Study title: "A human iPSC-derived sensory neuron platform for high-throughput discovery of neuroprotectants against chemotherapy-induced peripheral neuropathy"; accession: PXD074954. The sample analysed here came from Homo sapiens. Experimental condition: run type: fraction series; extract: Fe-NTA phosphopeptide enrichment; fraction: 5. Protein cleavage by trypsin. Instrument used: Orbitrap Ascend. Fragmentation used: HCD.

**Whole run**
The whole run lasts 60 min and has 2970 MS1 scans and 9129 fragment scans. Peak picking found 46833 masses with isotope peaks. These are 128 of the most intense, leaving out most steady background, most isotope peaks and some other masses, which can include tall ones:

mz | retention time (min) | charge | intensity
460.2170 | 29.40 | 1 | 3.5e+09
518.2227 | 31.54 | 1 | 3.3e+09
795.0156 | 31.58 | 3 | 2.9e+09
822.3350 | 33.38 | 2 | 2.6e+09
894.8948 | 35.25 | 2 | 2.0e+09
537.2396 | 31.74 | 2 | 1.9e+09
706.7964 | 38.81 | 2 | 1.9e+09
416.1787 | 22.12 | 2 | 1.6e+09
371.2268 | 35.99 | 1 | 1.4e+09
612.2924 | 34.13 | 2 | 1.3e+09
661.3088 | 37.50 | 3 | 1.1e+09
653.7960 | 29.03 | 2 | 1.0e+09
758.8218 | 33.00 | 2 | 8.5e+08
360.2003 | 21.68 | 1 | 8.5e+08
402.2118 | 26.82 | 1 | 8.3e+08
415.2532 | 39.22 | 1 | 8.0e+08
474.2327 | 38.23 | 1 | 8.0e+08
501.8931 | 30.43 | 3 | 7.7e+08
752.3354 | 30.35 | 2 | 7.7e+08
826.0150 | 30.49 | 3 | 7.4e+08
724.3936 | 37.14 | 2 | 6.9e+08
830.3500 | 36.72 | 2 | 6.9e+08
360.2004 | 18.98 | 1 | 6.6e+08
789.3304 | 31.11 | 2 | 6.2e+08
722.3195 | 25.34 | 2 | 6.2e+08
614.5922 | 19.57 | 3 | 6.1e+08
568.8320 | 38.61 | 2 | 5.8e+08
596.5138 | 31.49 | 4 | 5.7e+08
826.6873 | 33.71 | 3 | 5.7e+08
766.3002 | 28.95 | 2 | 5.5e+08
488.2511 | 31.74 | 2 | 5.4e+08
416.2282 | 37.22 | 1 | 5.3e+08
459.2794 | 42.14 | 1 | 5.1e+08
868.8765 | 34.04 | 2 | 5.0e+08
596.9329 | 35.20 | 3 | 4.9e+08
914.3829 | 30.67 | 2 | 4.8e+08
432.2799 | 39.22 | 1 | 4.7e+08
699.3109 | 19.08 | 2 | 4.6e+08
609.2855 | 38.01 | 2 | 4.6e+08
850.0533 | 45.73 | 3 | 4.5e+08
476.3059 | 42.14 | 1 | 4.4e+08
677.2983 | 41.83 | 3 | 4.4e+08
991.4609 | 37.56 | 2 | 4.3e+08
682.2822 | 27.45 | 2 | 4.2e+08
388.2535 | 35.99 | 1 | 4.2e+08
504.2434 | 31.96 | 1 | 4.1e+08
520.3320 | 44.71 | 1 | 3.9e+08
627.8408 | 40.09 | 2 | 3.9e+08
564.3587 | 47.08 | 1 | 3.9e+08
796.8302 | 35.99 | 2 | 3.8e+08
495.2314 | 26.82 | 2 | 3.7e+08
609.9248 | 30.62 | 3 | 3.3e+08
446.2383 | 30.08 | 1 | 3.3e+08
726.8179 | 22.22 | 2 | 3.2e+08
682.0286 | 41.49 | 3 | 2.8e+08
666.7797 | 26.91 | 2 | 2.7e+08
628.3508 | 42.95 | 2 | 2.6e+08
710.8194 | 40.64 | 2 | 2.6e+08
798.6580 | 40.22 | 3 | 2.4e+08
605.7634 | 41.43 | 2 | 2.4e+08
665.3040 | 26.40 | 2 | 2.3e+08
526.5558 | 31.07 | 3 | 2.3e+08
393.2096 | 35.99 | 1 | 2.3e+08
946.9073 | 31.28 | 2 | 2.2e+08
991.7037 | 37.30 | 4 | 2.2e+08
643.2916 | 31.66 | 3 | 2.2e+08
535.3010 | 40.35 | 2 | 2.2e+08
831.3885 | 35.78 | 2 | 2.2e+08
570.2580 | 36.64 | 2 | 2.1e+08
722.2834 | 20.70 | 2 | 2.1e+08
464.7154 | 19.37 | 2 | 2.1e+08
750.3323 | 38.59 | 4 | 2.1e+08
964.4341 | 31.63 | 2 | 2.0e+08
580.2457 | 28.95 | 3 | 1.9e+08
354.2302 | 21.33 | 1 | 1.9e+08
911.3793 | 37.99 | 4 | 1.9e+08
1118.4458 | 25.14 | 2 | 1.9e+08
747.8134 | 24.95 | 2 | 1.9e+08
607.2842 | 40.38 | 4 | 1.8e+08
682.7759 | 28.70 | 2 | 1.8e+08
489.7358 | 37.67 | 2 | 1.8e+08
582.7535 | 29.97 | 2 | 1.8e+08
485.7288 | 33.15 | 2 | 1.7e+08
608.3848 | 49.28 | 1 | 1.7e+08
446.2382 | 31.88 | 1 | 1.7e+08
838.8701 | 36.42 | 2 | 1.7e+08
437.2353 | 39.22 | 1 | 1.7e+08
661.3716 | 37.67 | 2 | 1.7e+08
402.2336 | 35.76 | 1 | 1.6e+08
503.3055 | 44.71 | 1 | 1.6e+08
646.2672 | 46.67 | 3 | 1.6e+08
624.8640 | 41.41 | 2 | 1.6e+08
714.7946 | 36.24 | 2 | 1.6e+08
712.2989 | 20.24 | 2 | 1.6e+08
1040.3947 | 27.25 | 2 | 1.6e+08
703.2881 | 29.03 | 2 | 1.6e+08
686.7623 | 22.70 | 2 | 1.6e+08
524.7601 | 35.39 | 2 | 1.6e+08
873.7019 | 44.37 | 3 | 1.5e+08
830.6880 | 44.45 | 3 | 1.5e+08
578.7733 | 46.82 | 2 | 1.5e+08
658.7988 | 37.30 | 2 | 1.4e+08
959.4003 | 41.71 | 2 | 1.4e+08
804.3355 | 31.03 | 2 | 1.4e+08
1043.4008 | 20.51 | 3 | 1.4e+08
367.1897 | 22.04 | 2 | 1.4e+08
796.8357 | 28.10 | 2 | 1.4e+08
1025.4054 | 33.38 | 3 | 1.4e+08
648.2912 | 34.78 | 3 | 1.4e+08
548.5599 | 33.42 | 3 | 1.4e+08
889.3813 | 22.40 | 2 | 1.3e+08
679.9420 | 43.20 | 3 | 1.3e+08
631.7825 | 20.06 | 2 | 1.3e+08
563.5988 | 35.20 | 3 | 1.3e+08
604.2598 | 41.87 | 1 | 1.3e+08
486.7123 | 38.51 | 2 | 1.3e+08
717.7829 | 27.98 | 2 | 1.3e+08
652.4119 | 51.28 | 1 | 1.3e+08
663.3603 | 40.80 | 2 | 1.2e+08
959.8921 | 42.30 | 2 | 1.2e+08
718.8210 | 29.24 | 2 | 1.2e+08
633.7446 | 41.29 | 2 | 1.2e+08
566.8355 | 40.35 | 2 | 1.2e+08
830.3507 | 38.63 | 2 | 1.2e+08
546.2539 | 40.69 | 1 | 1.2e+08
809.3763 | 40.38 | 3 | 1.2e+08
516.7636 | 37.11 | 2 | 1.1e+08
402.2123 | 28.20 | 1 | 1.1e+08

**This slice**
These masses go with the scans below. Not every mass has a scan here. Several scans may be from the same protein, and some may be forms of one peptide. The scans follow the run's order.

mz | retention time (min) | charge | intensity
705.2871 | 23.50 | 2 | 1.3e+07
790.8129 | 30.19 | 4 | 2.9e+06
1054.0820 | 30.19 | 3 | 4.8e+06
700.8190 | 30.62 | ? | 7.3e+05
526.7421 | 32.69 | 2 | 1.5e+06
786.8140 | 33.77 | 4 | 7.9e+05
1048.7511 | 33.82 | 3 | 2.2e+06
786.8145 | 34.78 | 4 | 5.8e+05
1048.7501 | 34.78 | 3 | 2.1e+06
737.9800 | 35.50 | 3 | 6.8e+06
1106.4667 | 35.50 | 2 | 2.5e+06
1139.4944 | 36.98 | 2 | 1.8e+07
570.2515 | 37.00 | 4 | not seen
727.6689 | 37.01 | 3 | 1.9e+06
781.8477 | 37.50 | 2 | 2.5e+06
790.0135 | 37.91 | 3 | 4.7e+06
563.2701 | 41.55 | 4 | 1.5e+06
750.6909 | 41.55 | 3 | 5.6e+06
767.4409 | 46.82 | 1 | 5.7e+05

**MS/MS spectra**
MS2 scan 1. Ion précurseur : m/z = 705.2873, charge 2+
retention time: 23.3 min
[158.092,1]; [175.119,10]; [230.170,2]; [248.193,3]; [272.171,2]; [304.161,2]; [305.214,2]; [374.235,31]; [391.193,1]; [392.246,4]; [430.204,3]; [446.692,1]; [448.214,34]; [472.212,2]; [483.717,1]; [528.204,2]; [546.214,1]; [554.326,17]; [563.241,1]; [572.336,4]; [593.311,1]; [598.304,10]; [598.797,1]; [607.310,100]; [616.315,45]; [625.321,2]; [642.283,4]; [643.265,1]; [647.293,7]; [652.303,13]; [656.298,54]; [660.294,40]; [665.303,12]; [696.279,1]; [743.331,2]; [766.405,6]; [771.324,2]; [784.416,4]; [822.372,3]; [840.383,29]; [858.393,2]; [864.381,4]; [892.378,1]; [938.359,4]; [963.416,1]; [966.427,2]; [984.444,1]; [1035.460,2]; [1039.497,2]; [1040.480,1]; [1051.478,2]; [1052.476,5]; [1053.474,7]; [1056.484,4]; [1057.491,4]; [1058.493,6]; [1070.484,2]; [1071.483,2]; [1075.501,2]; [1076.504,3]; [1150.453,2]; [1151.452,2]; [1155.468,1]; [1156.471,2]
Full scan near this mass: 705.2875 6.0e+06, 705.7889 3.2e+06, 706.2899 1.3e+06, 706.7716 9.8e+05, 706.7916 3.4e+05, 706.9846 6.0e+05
Best match: [+304.2071]-S[+79.9663]PT[+79.9663]PDGSER [0.99]
Source protein: YTH domain-containing protein 1 (YTHDC1, Q96MU7)
Interpreted peaks: 158.09 y1-NH3; 175.12 y1; 304.16 y2; 305.21 intact tag; 391.19 y3; 430.20 y4-H2O; 448.21 y4; 472.21 b1; 546.21 y5-NH3; 563.24 y5; 642.28 y6-H2O; 643.27 y6-NH3; 652.30 b3-H3PO4; 656.30 parent-H3PO4^2; 660.29 y6; 696.28 parent-H2O^2; 743.33 y7-H3PO4; 840.38 y8-H3PO4; 864.38 b5-H3PO4; 938.36 y8

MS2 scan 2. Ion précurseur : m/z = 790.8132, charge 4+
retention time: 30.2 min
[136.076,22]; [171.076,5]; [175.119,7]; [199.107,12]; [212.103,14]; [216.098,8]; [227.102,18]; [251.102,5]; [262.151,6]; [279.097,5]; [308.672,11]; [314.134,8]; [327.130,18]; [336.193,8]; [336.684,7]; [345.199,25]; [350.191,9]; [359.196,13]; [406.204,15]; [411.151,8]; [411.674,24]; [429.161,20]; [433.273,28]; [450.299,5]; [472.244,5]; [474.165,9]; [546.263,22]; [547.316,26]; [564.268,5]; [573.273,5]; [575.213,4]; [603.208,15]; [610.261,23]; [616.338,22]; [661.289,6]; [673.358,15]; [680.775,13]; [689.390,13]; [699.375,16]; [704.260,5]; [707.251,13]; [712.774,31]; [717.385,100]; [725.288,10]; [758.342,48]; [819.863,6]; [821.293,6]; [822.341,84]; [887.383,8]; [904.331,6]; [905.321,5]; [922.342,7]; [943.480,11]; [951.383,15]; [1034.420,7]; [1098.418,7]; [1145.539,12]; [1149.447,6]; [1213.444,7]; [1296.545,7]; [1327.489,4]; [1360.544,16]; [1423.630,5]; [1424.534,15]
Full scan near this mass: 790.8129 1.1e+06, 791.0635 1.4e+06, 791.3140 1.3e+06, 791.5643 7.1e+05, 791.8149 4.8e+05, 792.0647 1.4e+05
Best match: [+304.2071]-QNS[+79.9663]TPESDYDNTPNDM[+15.9949]EPDGM[+15.9949]GSSR [0.90] or [+304.2071]-QNST[+79.9663]PESDYDNTPNDM[+15.9949]EPDGM[+15.9949]GSSR [0.05]
These differ only in where the modification sits.
Source protein: ARF GTPase-activating protein GIT2 (GIT2, Q14161)
Interpreted peaks for the leading candidate: 136.08 imm(Y); 175.12 y1; 199.11 int. TP; 212.10 int. PN; 216.10 int. NT; 227.10 int. PE; 251.10 int. DY-CO; 262.15 y2; 279.10 int. DY; 314.13 int. PES; 327.13 int. PND; 406.20 y4; 411.67 y8^2; 429.16 int. PESD; 433.27 b1; 474.17 int. PNDM[+15.9949]; 546.26 y6-CH4SO; 547.32 b2; 603.21 int. PNDM[+15.9949]E; 610.26 y6; 616.34 b3-H3PO4; 661.29 y7-CH4SO; 680.78 y13-CH4SO^2; 704.26 y13-NH3^2; 707.25 int. PESDYD; 712.77 y13^2; 717.39 b4-H3PO4; 725.29 y7; 758.34 y8-CH4SO; 822.34 y8; 887.38 y9-CH4SO; 943.48 b6-H3PO4; 951.38 y9; 1034.42 y10-CH4SO; 1098.42 y10; 1145.54 b8-H3PO4; 1149.45 y11-CH4SO; 1213.44 y11; 1327.49 y12; 1360.54 y13-CH4SO; 1423.63 b10-H3PO4; 1424.53 y13

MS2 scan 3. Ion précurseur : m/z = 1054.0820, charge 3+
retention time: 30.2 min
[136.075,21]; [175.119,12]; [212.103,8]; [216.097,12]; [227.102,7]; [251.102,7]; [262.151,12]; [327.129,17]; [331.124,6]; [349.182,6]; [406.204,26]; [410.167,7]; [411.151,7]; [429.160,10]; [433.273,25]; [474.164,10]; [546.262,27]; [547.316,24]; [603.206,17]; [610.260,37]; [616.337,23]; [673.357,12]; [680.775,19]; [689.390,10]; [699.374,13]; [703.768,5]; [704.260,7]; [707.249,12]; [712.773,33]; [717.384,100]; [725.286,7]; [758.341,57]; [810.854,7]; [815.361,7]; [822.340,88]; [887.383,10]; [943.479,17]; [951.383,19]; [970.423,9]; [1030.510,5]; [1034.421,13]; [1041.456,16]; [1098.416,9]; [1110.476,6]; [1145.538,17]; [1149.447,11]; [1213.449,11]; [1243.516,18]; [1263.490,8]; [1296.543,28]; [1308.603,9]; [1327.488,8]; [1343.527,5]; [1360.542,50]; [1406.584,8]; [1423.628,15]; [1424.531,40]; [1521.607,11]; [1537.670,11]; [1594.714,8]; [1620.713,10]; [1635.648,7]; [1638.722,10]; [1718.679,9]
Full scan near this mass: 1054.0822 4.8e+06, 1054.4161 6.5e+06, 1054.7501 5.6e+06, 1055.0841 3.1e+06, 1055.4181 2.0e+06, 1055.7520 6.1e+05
The same neutral mass as scan 2, in a different charge state and at about the same time. Shared peaks include scan 2's y7, y8, y9, y10, y11, y12, y13 and y13^2.
Best match: [+304.2071]-QNS[+79.9663]TPESDYDNTPNDM[+15.9949]EPDGM[+15.9949]GSSR [0.70] or [+304.2071]-QNST[+79.9663]PESDYDNTPNDM[+15.9949]EPDGM[+15.9949]GSSR [0.30]
These differ only in where the modification sits.
Source protein: ARF GTPase-activating protein GIT2 (GIT2, Q14161)
Interpreted peaks for the leading candidate: 136.08 imm(Y); 175.12 y1; 212.10 int. PN; 216.10 int. NT; 227.10 int. PE; 262.15 y2; 327.13 int. PND; 331.12 int. DNT; 349.18 y3; 406.20 y4; 429.16 int. PESD; 433.27 b1; 474.16 int. PNDM[+15.9949]; 546.26 y6-CH4SO; 547.32 b2; 603.21 int. PNDM[+15.9949]E; 610.26 y6; 616.34 b3-H3PO4; 680.78 y13-CH4SO^2; 703.77 y13-H2O^2; 704.26 y13-NH3^2; 707.25 int. PESDYD; 712.77 y13^2; 717.38 b4-H3PO4; 725.29 y7; 758.34 y8-CH4SO; 815.36 b4; 822.34 y8; 887.38 y9-CH4SO; 943.48 b6-H3PO4; 951.38 y9; 1030.51 b7-H3PO4; 1034.42 y10-CH4SO; 1041.46 b6; 1098.42 y10; 1110.48 b7-H2O; 1145.54 b8-H3PO4; 1149.45 y11-CH4SO; 1213.45 y11; 1243.52 b8; 1263.49 y12-CH4SO; 1308.60 b9-H3PO4; 1327.49 y12; 1360.54 y13-CH4SO; 1406.58 b9; 1423.63 b10-H3PO4; 1424.53 y13; 1521.61 b10; 1537.67 b11-H3PO4; 1635.65 b11; 1638.72 b12-H3PO4; 1718.68 b12-H2O

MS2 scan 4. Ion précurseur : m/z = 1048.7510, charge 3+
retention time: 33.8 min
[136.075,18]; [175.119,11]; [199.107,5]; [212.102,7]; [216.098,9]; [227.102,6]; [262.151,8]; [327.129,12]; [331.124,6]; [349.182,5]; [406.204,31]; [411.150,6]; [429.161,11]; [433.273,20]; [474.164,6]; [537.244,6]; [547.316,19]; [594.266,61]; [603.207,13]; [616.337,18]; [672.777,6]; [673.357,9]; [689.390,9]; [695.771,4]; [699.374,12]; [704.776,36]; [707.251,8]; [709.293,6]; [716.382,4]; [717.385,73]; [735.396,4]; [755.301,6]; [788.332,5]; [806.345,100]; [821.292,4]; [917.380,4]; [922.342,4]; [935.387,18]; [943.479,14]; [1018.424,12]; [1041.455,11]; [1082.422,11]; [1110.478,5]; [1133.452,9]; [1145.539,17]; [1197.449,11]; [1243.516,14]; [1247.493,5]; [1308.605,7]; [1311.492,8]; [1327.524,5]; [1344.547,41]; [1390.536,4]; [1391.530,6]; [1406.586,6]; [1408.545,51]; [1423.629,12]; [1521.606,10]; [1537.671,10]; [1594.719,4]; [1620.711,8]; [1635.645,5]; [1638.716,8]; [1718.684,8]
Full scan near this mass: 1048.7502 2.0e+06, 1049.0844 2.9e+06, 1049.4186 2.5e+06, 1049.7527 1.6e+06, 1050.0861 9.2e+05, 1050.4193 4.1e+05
Relative to scan 2, this peptide measures about 15.99 Da lighter. Recurring here: scan 2's b1, b2, y1, y2 and y4. Moved by the same mass: scan 2's y6 to 594.27, y7 to 709.29, y8 to 806.35, y9 to 935.39, y10 to 1082.42.
Best match: [+304.2071]-QNS[+79.9663]TPESDYDNTPNDM[+15.9949]EPDGMGSSR [0.60] or [+304.2071]-QNST[+79.9663]PESDYDNTPNDM[+15.9949]EPDGMGSSR [0.40]
These differ only in where the modification sits.
Source protein: ARF GTPase-activating protein GIT2 (GIT2, Q14161)
Interpreted peaks for the leading candidate: 136.08 imm(Y); 175.12 y1; 199.11 int. TP; 212.10 int. PN; 216.10 int. NT; 227.10 int. PE; 262.15 y2; 327.13 int. PND; 331.12 int. DNT; 349.18 y3; 406.20 y4; 429.16 int. PESD; 433.27 b1; 474.16 int. PNDM[+15.9949]; 537.24 y5; 547.32 b2; 594.27 y6; 603.21 int. PNDM[+15.9949]E; 616.34 b3-H3PO4; 672.78 y13-CH4SO^2; 695.77 y13-H2O^2; 704.78 y13^2; 707.25 int. PESDYD; 709.29 y7; 717.39 b4-H3PO4; 755.30 y14^2; 788.33 y8-H2O; 806.35 y8; 917.38 y9-H2O; 935.39 y9; 943.48 b6-H3PO4; 1018.42 y10-CH4SO; 1041.46 b6; 1082.42 y10; 1110.48 b7-H2O; 1133.45 y11-CH4SO; 1145.54 b8-H3PO4; 1197.45 y11; 1243.52 b8; 1247.49 y12-CH4SO; 1308.61 b9-H3PO4; 1311.49 y12; 1344.55 y13-CH4SO; 1390.54 y13-H2O; 1391.53 y13-NH3; 1406.59 b9; 1408.55 y13; 1423.63 b10-H3PO4; 1521.61 b10; 1537.67 b11-H3PO4; 1635.65 b11; 1638.72 b12-H3PO4; 1718.68 b12-H2O

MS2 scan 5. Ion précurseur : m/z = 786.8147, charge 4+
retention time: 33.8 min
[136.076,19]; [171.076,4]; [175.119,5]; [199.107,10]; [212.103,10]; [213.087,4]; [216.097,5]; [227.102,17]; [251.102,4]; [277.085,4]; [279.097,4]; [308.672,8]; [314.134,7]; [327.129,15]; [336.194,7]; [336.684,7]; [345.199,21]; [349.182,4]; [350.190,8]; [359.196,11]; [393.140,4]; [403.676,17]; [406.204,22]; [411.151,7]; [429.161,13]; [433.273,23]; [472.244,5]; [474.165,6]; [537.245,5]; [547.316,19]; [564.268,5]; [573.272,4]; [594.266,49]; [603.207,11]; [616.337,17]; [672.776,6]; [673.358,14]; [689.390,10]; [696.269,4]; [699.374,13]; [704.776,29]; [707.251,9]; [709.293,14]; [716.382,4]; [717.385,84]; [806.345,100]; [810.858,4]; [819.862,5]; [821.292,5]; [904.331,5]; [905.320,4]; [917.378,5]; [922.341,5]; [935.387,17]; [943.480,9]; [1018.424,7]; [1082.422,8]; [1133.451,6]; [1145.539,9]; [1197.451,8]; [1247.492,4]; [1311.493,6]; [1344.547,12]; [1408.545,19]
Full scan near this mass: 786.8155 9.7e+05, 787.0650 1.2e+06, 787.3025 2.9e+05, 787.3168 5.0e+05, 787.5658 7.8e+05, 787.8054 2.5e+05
Against scan 2, this peptide measures about 15.99 Da lighter. Recurring here: scan 2's b1, b2, y1 and y4. Moved by the same mass, divided by the ion's charge: that scan's y6 to 594.27, y7 to 709.29, y8 to 806.35, y8^2 to 403.68, y9 to 935.39.
Best match: [+304.2071]-QNS[+79.9663]TPESDYDNTPNDM[+15.9949]EPDGMGSSR [0.90] or [+304.2071]-QNST[+79.9663]PESDYDNTPNDM[+15.9949]EPDGMGSSR [0.05]
These differ only in where the modification sits.
Source protein: ARF GTPase-activating protein GIT2 (GIT2, Q14161)
Interpreted peaks for the leading candidate: 136.08 imm(Y); 175.12 y1; 199.11 int. TP; 212.10 int. PN; 213.09 int. PD; 216.10 int. NT; 227.10 int. PE; 251.10 int. DY-CO; 277.09 int. M[+15.9949]E; 279.10 int. DY; 314.13 int. PES; 327.13 int. PND; 349.18 y3; 393.14 int. YDN; 403.68 y8^2; 406.20 y4; 429.16 int. PESD; 433.27 b1; 474.17 int. PNDM[+15.9949]; 537.25 y5; 547.32 b2; 594.27 y6; 603.21 int. PNDM[+15.9949]E; 616.34 b3-H3PO4; 672.78 y13-CH4SO^2; 696.27 y13-NH3^2; 704.78 y13^2; 707.25 int. PESDYD; 709.29 y7; 717.39 b4-H3PO4; 806.35 y8; 917.38 y9-H2O; 935.39 y9; 943.48 b6-H3PO4; 1018.42 y10-CH4SO; 1082.42 y10; 1133.45 y11-CH4SO; 1145.54 b8-H3PO4; 1197.45 y11; 1247.49 y12-CH4SO; 1311.49 y12; 1344.55 y13-CH4SO; 1408.55 y13

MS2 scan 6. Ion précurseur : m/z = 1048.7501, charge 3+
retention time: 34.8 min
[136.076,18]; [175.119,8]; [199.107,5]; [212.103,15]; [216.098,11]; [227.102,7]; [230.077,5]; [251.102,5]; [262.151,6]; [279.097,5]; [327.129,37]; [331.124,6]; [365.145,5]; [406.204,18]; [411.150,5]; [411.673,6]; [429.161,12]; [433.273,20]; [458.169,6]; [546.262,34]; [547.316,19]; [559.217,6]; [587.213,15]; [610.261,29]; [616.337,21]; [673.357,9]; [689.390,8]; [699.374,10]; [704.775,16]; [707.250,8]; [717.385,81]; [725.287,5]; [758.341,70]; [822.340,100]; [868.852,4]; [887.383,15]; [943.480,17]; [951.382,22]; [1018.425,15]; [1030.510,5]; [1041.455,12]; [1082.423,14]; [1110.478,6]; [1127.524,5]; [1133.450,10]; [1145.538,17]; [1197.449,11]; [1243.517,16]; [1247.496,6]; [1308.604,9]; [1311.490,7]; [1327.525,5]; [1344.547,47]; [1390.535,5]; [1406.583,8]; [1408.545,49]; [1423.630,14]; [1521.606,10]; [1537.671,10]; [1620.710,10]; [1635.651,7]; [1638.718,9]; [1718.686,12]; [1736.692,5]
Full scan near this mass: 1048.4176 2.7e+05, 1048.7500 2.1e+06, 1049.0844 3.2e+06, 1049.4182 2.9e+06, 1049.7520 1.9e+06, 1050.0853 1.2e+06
The same neutral mass as scan 5, at another charge. A modification may sit on another residue here, which would move the fragments between the two sites. Shared peaks include that scan's b2, y1, y4, y10, y11, y12, y13 and y13^2.
Best match: [+304.2071]-QNS[+79.9663]TPESDYDNTPNDMEPDGM[+15.9949]GSSR [0.60] or [+304.2071]-QNST[+79.9663]PESDYDNTPNDMEPDGM[+15.9949]GSSR [0.40]
These differ only in where the modification sits.
Source protein: ARF GTPase-activating protein GIT2 (GIT2, Q14161)
Interpreted peaks for the leading candidate: 136.08 imm(Y); 175.12 y1; 199.11 int. TP; 212.10 int. PN; 216.10 int. NT; 227.10 int. PE; 230.08 int. DN; 251.10 int. DY-CO; 262.15 y2; 279.10 int. DY; 327.13 int. PND; 331.12 int. DNT; 406.20 y4; 411.67 y8^2; 429.16 int. PESD; 433.27 b1; 458.17 int. PNDM; 546.26 y6-CH4SO; 547.32 b2; 587.21 int. PNDME; 610.26 y6; 616.34 b3-H3PO4; 704.78 y13^2; 707.25 int. PESDYD; 717.39 b4-H3PO4; 725.29 y7; 758.34 y8-CH4SO; 822.34 y8; 887.38 y9-CH4SO; 943.48 b6-H3PO4; 951.38 y9; 1018.43 y10-CH4SO; 1030.51 b7-H3PO4; 1041.46 b6; 1082.42 y10; 1110.48 b7-H2O; 1133.45 y11-CH4SO; 1145.54 b8-H3PO4; 1197.45 y11; 1243.52 b8; 1247.50 y12-CH4SO; 1308.60 b9-H3PO4; 1311.49 y12; 1344.55 y13-CH4SO; 1390.54 y13-H2O; 1406.58 b9; 1408.55 y13; 1423.63 b10-H3PO4; 1521.61 b10; 1537.67 b11-H3PO4; 1635.65 b11; 1638.72 b12-H3PO4; 1718.69 b12-H2O; 1736.69 b12

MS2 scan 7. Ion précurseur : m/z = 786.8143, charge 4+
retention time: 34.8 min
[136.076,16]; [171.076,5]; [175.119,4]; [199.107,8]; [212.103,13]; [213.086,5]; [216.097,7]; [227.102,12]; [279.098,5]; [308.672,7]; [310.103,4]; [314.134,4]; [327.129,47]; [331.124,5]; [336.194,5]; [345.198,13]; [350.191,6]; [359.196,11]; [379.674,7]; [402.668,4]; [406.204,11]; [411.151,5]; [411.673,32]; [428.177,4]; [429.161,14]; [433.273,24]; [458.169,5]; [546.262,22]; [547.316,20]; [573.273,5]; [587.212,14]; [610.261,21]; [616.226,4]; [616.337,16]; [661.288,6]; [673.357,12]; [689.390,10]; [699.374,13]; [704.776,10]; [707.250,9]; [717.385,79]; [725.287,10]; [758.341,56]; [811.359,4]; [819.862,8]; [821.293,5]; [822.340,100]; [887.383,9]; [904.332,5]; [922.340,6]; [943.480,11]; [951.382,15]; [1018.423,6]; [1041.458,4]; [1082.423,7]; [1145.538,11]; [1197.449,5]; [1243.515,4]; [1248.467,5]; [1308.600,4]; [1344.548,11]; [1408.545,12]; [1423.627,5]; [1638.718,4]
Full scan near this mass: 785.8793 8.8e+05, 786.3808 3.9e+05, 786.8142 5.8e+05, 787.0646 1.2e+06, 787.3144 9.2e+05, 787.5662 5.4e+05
The same precursor as scan 5. A modification may sit on another residue here, which would move the fragments between the two sites. Recurring here: that scan's b1, b2, y1, y4, y10, y11, y13 and y13^2.
Best match: [+304.2071]-QNS[+79.9663]TPESDYDNTPNDMEPDGM[+15.9949]GSSR [0.90] or [+304.2071]-QNST[+79.9663]PESDYDNTPNDMEPDGM[+15.9949]GSSR [0.05]
These differ only in where the modification sits.
Source protein: ARF GTPase-activating protein GIT2 (GIT2, Q14161)
Interpreted peaks for the leading candidate: 136.08 imm(Y); 175.12 y1; 199.11 int. TP; 212.10 int. PN; 213.09 int. PD; 216.10 int. NT; 227.10 int. PE; 279.10 int. DY; 314.13 int. PES; 327.13 int. PND; 331.12 int. DNT; 379.67 y8-CH4SO^2; 402.67 y8-H2O^2; 406.20 y4; 411.67 y8^2; 428.18 int. DNTP; 429.16 int. PESD; 433.27 b1; 458.17 int. PNDM; 546.26 y6-CH4SO; 547.32 b2; 587.21 int. PNDME; 610.26 y6; 616.34 b3-H3PO4; 661.29 y7-CH4SO; 704.78 y13^2; 707.25 int. PESDYD; 717.39 b4-H3PO4; 725.29 y7; 758.34 y8-CH4SO; 822.34 y8; 887.38 y9-CH4SO; 943.48 b6-H3PO4; 951.38 y9; 1018.42 y10-CH4SO; 1041.46 b6; 1082.42 y10; 1145.54 b8-H3PO4; 1197.45 y11; 1243.52 b8; 1308.60 b9-H3PO4; 1344.55 y13-CH4SO; 1408.55 y13; 1423.63 b10-H3PO4; 1638.72 b12-H3PO4

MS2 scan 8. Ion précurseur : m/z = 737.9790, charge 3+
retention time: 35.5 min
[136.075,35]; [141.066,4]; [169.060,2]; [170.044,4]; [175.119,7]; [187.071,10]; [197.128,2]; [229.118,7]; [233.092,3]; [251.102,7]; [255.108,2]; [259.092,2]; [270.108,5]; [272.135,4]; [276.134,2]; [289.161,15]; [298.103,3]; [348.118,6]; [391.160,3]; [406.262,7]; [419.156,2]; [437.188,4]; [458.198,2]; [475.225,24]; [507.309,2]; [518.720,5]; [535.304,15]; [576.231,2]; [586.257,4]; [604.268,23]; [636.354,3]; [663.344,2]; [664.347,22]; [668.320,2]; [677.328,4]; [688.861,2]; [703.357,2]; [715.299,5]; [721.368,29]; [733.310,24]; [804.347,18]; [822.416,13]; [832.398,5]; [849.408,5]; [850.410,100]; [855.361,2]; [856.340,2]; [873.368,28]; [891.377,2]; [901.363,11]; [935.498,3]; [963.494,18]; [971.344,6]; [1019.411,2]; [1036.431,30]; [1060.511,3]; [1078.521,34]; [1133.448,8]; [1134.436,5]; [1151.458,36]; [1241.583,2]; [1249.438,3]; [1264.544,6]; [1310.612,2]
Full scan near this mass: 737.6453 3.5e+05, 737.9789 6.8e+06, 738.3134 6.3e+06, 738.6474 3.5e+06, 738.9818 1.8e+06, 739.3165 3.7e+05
Best match: [+304.2071]-TEEGEIDYS[+79.9663]AEEGENR [0.99]
Source protein: Heterogeneous nuclear ribonucleoprotein L-like (HNRNPLL, Q8WVV9)
Interpreted peaks: 136.08 imm(Y); 169.06 int. EG-H2O; 175.12 y1; 187.07 int. EG; 229.12 int. ID; 259.09 int. EE; 272.14 y2-NH3; 289.16 y2; 406.26 b1; 437.19 y8-H3PO4^2; 458.20 y4-NH3; 475.23 y4; 507.31 a2; 518.72 y9-H3PO4^2; 535.30 b2; 576.23 y10-H3PO4^2; 586.26 y5-H2O; 604.27 y5; 636.35 a3; 664.35 b3; 703.36 b4-H2O; 715.30 y6-H2O; 721.37 b4; 733.31 y6; 804.35 y7; 822.42 a5; 832.40 b5-H2O; 850.41 b5; 873.37 y8-H3PO4; 935.50 a6; 963.49 b6; 971.34 y8; 1036.43 y9-H3PO4; 1060.51 b7-H2O; 1078.52 b7; 1151.46 y10-H3PO4; 1241.58 b8; 1249.44 y10; 1264.54 y11-H3PO4; 1310.61 b9-H3PO4

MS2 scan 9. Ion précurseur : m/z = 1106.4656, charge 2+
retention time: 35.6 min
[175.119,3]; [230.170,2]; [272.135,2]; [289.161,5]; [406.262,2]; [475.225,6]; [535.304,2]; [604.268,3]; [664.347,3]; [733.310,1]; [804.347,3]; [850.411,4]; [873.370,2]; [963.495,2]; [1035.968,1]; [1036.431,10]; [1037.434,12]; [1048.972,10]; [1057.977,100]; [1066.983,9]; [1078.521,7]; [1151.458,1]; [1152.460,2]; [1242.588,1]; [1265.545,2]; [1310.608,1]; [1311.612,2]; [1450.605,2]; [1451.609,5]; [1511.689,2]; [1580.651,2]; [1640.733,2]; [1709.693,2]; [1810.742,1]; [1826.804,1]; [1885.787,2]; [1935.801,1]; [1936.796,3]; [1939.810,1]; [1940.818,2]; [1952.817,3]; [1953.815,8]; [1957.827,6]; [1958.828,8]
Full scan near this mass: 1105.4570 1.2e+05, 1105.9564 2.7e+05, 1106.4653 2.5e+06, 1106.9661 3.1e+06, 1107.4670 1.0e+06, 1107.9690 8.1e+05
The same neutral mass as scan 8, at another charge and at about the same time. Recurring here: that scan's b6, b7, y1, y2, y4, y5, y6 and y7.
Best match: [+304.2071]-TEEGEIDYS[+79.9663]AEEGENR [0.99]
Source protein: Heterogeneous nuclear ribonucleoprotein L-like (HNRNPLL, Q8WVV9)
Interpreted peaks: 175.12 y1; 272.14 y2-NH3; 289.16 y2; 406.26 b1; 475.23 y4; 535.30 b2; 604.27 y5; 664.35 b3; 733.31 y6; 804.35 y7; 850.41 b5; 873.37 y8-H3PO4; 963.50 b6; 1036.43 y9-H3PO4; 1037.43 y9-H3PO4 iso1; 1078.52 b7; 1151.46 y10-H3PO4; 1152.46 y10-H3PO4 iso1; 1310.61 b9-H3PO4; 1311.61 b9-H3PO4 iso1; 1450.61 y13-H3PO4

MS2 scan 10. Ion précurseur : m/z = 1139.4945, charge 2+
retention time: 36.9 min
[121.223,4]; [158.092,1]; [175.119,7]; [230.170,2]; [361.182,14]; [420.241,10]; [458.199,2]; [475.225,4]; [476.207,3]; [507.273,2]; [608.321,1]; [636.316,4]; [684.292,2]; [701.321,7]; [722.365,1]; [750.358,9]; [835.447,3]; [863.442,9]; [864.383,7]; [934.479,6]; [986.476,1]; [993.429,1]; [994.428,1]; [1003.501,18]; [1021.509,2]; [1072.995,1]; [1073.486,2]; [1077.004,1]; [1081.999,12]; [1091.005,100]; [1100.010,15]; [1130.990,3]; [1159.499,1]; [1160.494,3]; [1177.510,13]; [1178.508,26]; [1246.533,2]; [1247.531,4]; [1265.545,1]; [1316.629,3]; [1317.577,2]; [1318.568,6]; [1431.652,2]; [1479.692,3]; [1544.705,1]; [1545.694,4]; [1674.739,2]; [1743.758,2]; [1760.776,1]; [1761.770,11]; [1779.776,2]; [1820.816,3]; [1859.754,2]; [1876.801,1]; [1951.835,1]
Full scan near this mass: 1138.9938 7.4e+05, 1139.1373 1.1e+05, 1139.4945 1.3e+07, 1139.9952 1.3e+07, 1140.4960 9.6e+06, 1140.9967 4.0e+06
Best match: [+304.2071]-DSENLAS[+79.9663]PSEYPENGER [0.95]
Source protein: Nuclear pore complex protein Nup98-Nup96 (NUP98, P52948)
Interpreted peaks: 158.09 y1-NH3; 175.12 y1; 361.18 y3; 420.24 b1; 458.20 y4-NH3; 475.23 y4; 507.27 b2; 608.32 a3; 636.32 b3; 684.29 y6-NH3; 701.32 y6; 722.37 a4; 750.36 b4; 835.45 a5; 863.44 b5; 864.38 y7; 934.48 b6; 993.43 y8; 994.43 y8 iso1; 1003.50 b7-H3PO4; 1130.99 parent-NH3^2; 1159.50 y10-H2O; 1160.49 y10-NH3; 1177.51 y10; 1246.53 y11-H3PO4; 1316.63 b10-H3PO4; 1317.58 y12-H3PO4; 1479.69 b11-H3PO4; 1544.71 y14-H3PO4; 1760.78 y16-H3PO4

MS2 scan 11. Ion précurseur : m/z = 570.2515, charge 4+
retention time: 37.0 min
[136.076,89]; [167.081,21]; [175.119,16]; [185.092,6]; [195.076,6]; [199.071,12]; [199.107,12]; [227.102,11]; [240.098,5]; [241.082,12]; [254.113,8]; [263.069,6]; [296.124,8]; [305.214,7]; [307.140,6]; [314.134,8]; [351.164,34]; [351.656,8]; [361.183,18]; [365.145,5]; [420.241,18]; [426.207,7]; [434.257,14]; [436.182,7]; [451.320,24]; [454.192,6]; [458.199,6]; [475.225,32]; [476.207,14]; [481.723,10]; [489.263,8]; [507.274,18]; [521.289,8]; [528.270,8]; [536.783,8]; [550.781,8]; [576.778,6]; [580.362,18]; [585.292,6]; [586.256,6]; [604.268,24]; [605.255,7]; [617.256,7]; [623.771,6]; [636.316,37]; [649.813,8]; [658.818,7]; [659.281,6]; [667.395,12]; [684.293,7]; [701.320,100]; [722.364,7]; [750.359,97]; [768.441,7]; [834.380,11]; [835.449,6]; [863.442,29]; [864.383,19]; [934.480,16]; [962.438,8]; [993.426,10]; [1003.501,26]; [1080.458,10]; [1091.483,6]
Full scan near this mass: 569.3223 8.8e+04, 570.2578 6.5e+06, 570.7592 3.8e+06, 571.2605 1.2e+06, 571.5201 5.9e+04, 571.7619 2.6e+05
Same neutral mass as scan 10, in a different charge state and at about the same time. Recurring here: that scan's b5, b6, y1, y3, y4, y6, y7 and y8.
Best match: [+304.2071]-DSENLAS[+79.9663]PSEYPENGER [0.98]
Source protein: Nuclear pore complex protein Nup98-Nup96 (NUP98, P52948)
Interpreted peaks: 136.08 imm(Y); 167.08 int. PS-H2O; 175.12 y1; 185.09 int. PS; 199.11 int. PE-CO; 227.10 int. PE; 296.12 int. PSE-H2O; 305.21 intact tag; 314.13 int. PSE; 351.16 y6^2; 361.18 y3; 420.24 b1; 458.20 y4-NH3; 475.23 y4; 489.26 b2-H2O; 507.27 b2; 586.26 y5-H2O; 604.27 y5; 623.77 y11-H3PO4^2; 636.32 b3; 684.29 y6-NH3; 701.32 y6; 722.36 a4; 750.36 b4; 835.45 a5; 863.44 b5; 864.38 y7; 934.48 b6; 993.43 y8; 1003.50 b7-H3PO4; 1080.46 y9

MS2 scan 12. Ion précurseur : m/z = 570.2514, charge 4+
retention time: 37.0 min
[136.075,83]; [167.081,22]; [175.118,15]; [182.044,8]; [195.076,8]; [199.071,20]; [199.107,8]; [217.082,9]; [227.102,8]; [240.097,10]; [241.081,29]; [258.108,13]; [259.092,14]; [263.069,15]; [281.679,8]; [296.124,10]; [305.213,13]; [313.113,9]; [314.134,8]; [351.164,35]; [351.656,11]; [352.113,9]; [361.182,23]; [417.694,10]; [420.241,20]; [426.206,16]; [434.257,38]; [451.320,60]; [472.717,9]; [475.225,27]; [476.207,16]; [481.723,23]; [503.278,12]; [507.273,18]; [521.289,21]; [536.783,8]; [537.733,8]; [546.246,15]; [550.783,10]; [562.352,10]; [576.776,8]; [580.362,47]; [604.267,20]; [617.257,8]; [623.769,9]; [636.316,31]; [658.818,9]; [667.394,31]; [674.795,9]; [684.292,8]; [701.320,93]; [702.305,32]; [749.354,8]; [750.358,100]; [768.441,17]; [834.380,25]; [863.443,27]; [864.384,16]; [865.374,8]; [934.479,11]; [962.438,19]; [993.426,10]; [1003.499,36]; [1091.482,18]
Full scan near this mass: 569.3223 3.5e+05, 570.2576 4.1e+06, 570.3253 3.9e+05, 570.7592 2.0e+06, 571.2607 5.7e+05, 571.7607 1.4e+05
Same precursor as scan 11 and at about the same time. Recurring here: that scan's y1, y3, y4, y5, y6, y6^2, y7 and y8.
Best match: [+304.2071]-DSENLAS[+79.9663]PSEYPENGER [0.95]
Source protein: Nuclear pore complex protein Nup98-Nup96 (NUP98, P52948)
Interpreted peaks: 136.08 imm(Y); 175.12 y1; 199.07 int. SE-H2O; 199.11 int. PE-CO; 217.08 int. SE; 227.10 int. PE; 296.12 int. PSE-H2O; 305.21 intact tag; 314.13 int. PSE; 351.16 y6^2; 361.18 y3; 420.24 b1; 475.23 y4; 507.27 b2; 604.27 y5; 623.77 y11-H3PO4^2; 636.32 b3; 684.29 y6-NH3; 701.32 y6; 750.36 b4; 863.44 b5; 864.38 y7; 934.48 b6; 993.43 y8; 1003.50 b7-H3PO4

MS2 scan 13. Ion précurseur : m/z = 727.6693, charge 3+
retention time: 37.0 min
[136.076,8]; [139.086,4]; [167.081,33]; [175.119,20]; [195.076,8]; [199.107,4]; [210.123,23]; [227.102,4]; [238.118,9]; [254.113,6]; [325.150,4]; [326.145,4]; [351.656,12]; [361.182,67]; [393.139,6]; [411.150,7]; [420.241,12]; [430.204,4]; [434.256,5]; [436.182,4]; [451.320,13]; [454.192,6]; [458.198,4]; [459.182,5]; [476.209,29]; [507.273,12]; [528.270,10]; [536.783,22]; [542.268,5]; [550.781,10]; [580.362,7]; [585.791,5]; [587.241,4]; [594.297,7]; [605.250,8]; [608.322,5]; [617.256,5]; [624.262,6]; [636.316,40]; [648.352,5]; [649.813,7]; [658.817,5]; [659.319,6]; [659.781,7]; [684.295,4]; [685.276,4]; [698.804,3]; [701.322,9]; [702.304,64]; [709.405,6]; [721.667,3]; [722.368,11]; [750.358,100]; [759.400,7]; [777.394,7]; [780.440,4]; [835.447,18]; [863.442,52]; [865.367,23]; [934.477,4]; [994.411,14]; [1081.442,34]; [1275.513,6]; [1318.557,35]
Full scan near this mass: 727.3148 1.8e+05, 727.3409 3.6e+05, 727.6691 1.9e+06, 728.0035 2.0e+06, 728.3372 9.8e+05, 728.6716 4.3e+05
Best match: no peptide assigned

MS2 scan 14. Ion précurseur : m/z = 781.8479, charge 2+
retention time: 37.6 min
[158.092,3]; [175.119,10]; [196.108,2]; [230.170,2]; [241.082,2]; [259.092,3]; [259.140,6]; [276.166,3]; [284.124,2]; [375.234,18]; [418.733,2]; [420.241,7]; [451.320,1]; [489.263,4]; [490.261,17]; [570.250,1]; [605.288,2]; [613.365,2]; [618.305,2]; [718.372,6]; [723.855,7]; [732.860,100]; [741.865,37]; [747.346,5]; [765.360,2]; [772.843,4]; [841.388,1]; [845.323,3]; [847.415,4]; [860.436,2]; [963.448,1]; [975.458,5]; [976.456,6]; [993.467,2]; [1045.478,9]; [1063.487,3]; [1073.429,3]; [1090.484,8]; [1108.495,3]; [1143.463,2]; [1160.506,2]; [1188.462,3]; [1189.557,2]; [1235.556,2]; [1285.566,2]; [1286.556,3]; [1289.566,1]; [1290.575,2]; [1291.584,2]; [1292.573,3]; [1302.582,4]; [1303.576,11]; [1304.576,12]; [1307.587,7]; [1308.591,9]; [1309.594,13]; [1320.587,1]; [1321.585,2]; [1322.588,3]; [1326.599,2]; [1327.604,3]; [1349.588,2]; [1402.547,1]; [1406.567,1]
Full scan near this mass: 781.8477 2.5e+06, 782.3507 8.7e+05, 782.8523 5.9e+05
Best match: [+304.2071]-DS[+79.9663]EEIDDVTR [0.99]
Source protein: RNA-binding motif protein, X-linked 2 (RBMX2, Q9Y388)
Interpreted peaks: 158.09 y1-NH3; 175.12 y1; 241.08 int. EE-H2O; 259.09 int. EE; 259.14 y2-NH3; 276.17 y2; 375.23 y3; 420.24 b1; 489.26 b2-H3PO4; 490.26 y4; 605.29 y5; 618.31 b3-H3PO4; 718.37 y6; 732.86 parent-H3PO4^2; 747.35 b4-H3PO4; 772.84 parent-H2O^2; 845.32 b4; 847.42 y7; 860.44 b5-H3PO4; 975.46 b6-H3PO4; 976.46 y8; 1045.48 y9-H3PO4; 1073.43 b6; 1090.48 b7-H3PO4; 1143.46 y9; 1188.46 b7; 1189.56 b8-H3PO4

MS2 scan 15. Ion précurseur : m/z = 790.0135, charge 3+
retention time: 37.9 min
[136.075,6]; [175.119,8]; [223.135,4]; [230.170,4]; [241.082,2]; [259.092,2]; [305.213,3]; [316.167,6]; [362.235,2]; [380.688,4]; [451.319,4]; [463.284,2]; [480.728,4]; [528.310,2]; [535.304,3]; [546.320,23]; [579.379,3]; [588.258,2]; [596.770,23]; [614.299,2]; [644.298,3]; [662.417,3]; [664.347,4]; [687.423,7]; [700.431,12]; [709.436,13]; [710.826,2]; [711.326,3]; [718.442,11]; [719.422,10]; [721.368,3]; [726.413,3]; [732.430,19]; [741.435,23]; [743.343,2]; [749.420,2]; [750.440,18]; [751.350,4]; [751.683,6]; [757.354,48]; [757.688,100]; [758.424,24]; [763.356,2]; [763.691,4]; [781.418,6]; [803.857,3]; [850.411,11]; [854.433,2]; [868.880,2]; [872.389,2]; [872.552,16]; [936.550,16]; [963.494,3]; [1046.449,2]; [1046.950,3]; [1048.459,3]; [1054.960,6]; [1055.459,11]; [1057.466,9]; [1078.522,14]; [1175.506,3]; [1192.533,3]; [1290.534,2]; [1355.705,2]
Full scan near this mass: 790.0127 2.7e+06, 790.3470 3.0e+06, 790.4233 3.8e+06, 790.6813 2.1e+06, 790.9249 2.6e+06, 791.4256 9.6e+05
Relative to scan 9, this peptide measures about 156.10 Da heavier. The peaks in common include that scan's b2, b3, b5, b6, b7 and y1.
Best match: [+304.2071]-TEEGEIDYS[+79.9663]AEEGENRR [0.99]
Source protein: Heterogeneous nuclear ribonucleoprotein L-like (HNRNPLL, Q8WVV9)
Interpreted peaks: 136.08 imm(Y); 175.12 y1; 223.14 y3^2; 305.21 intact tag; 316.17 y5^2; 380.69 y6^2; 480.73 y8^2; 535.30 b2; 596.77 y10-H3PO4^2; 614.30 y5-NH3; 664.35 b3; 710.83 y12-H3PO4^2; 711.33 y12-H3PO4^2 iso1; 721.37 b4; 743.34 y6-NH3; 757.35 parent-H3PO4^3; 757.69 parent-H3PO4^3 iso1; 803.86 y14-H3PO4^2; 850.41 b5; 872.39 y7-NH3; 963.49 b6; 1078.52 b7; 1192.53 y10-H3PO4

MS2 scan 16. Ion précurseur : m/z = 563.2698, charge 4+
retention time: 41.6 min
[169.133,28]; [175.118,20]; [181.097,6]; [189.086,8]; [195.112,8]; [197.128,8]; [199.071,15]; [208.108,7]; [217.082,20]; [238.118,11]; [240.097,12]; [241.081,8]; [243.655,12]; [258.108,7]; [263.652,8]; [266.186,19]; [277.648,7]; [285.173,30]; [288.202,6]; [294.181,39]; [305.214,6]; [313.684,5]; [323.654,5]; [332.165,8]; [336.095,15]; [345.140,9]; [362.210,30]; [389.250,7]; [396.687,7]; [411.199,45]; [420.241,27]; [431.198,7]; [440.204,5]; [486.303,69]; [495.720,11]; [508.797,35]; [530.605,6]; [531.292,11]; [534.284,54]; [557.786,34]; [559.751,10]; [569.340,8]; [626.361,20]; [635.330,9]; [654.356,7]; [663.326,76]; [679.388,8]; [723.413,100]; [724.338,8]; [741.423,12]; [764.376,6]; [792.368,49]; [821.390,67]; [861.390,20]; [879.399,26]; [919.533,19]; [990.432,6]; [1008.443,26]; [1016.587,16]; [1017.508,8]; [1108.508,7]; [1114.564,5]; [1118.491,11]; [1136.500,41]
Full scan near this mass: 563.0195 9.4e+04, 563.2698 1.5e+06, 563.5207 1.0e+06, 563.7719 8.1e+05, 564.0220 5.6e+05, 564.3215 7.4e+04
Best match: [+304.2071]-DNEESEQPPVPGT[+79.9663]PTLR [0.99]
Source protein: ATP-binding cassette sub-family C member 4 (ABCC4, O15439)
Interpreted peaks: 169.13 int. PV-CO; 175.12 y1; 189.09 int. ES-CO; 195.11 int. PP; 197.13 int. PV; 199.07 int. ES-H2O; 217.08 int. ES; 240.10 int. EQ-H2O; 243.66 y4^2; 258.11 int. EQ; 285.17 y5-H3PO4^2; 288.20 y2; 294.18 int. PPV; 305.21 intact tag; 313.68 y6-H3PO4^2; 336.10 int. PGT[+79.9663]; 345.14 int. SEQ; 362.21 y7-H3PO4^2; 389.25 y3; 411.20 y7^2; 420.24 b1; 486.30 y4; 508.80 y10-H3PO4^2; 534.28 b2; 557.79 y10^2; 569.34 y5-H3PO4; 626.36 y6-H3PO4; 635.33 a3; 663.33 b3; 723.41 y7-H3PO4; 724.34 y6; 764.38 a4; 792.37 b4; 821.39 y7; 861.39 b5-H2O; 879.40 b5; 919.53 y9-H3PO4; 990.43 b6-H2O; 1008.44 b6; 1016.59 y10-H3PO4; 1017.51 y9; 1108.51 a7; 1114.56 y10; 1118.49 b7-H2O; 1136.50 b7

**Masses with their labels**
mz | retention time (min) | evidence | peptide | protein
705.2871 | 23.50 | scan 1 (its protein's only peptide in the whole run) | [+304.2071]-S[+79.9663]PT[+79.9663]PDGSER | YTHDC1 (rests on one peptide)
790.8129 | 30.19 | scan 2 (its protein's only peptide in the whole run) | [+304.2071]-QNS[+79.9663]TPESDYDNTPNDM[+15.9949]EPDGM[+15.9949]GSSR (site uncertain) | GIT2 (rests on one peptide)
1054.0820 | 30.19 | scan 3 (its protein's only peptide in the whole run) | [+304.2071]-QNS[+79.9663]TPESDYDNTPNDM[+15.9949]EPDGM[+15.9949]GSSR (site uncertain) | GIT2 (rests on one peptide)
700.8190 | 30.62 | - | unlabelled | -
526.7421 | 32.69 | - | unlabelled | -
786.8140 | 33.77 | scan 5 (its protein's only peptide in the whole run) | [+304.2071]-QNS[+79.9663]TPESDYDNTPNDM[+15.9949]EPDGMGSSR (site uncertain) | GIT2 (rests on one peptide)
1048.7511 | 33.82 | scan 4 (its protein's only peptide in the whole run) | [+304.2071]-QNS[+79.9663]TPESDYDNTPNDM[+15.9949]EPDGMGSSR (site uncertain) | GIT2 (rests on one peptide)
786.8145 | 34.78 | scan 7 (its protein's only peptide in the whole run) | [+304.2071]-QNS[+79.9663]TPESDYDNTPNDMEPDGM[+15.9949]GSSR (site uncertain) | GIT2 (rests on one peptide)
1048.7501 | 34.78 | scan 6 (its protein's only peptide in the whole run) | [+304.2071]-QNS[+79.9663]TPESDYDNTPNDMEPDGM[+15.9949]GSSR (site uncertain) | GIT2 (rests on one peptide)
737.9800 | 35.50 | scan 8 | [+304.2071]-TEEGEIDYS[+79.9663]AEEGENR | HNRNPLL
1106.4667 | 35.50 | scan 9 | [+304.2071]-TEEGEIDYS[+79.9663]AEEGENR | HNRNPLL
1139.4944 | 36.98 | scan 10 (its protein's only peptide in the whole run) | [+304.2071]-DSENLAS[+79.9663]PSEYPENGER | NUP98 (rests on one peptide)
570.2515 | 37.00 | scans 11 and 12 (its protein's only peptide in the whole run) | [+304.2071]-DSENLAS[+79.9663]PSEYPENGER | NUP98 (rests on one peptide)
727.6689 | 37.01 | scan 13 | unlabelled | -
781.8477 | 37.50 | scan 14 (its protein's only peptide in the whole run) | [+304.2071]-DS[+79.9663]EEIDDVTR | RBMX2 (rests on one peptide)
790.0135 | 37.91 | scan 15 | [+304.2071]-TEEGEIDYS[+79.9663]AEEGENRR | HNRNPLL
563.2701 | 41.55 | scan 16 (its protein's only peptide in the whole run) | [+304.2071]-DNEESEQPPVPGT[+79.9663]PTLR | ABCC4 (rests on one peptide)
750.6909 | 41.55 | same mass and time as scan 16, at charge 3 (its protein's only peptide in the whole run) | [+304.2071]-DNEESEQPPVPGT[+79.9663]PTLR | ABCC4 (rests on one peptide)
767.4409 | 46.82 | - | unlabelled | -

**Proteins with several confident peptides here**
- Scans 8, 9 and 15: 2 peptides of Heterogeneous nuclear ribonucleoprotein L-like (HNRNPLL, Q8WVV9). These scans cover residues 27-43 of its 542 residues.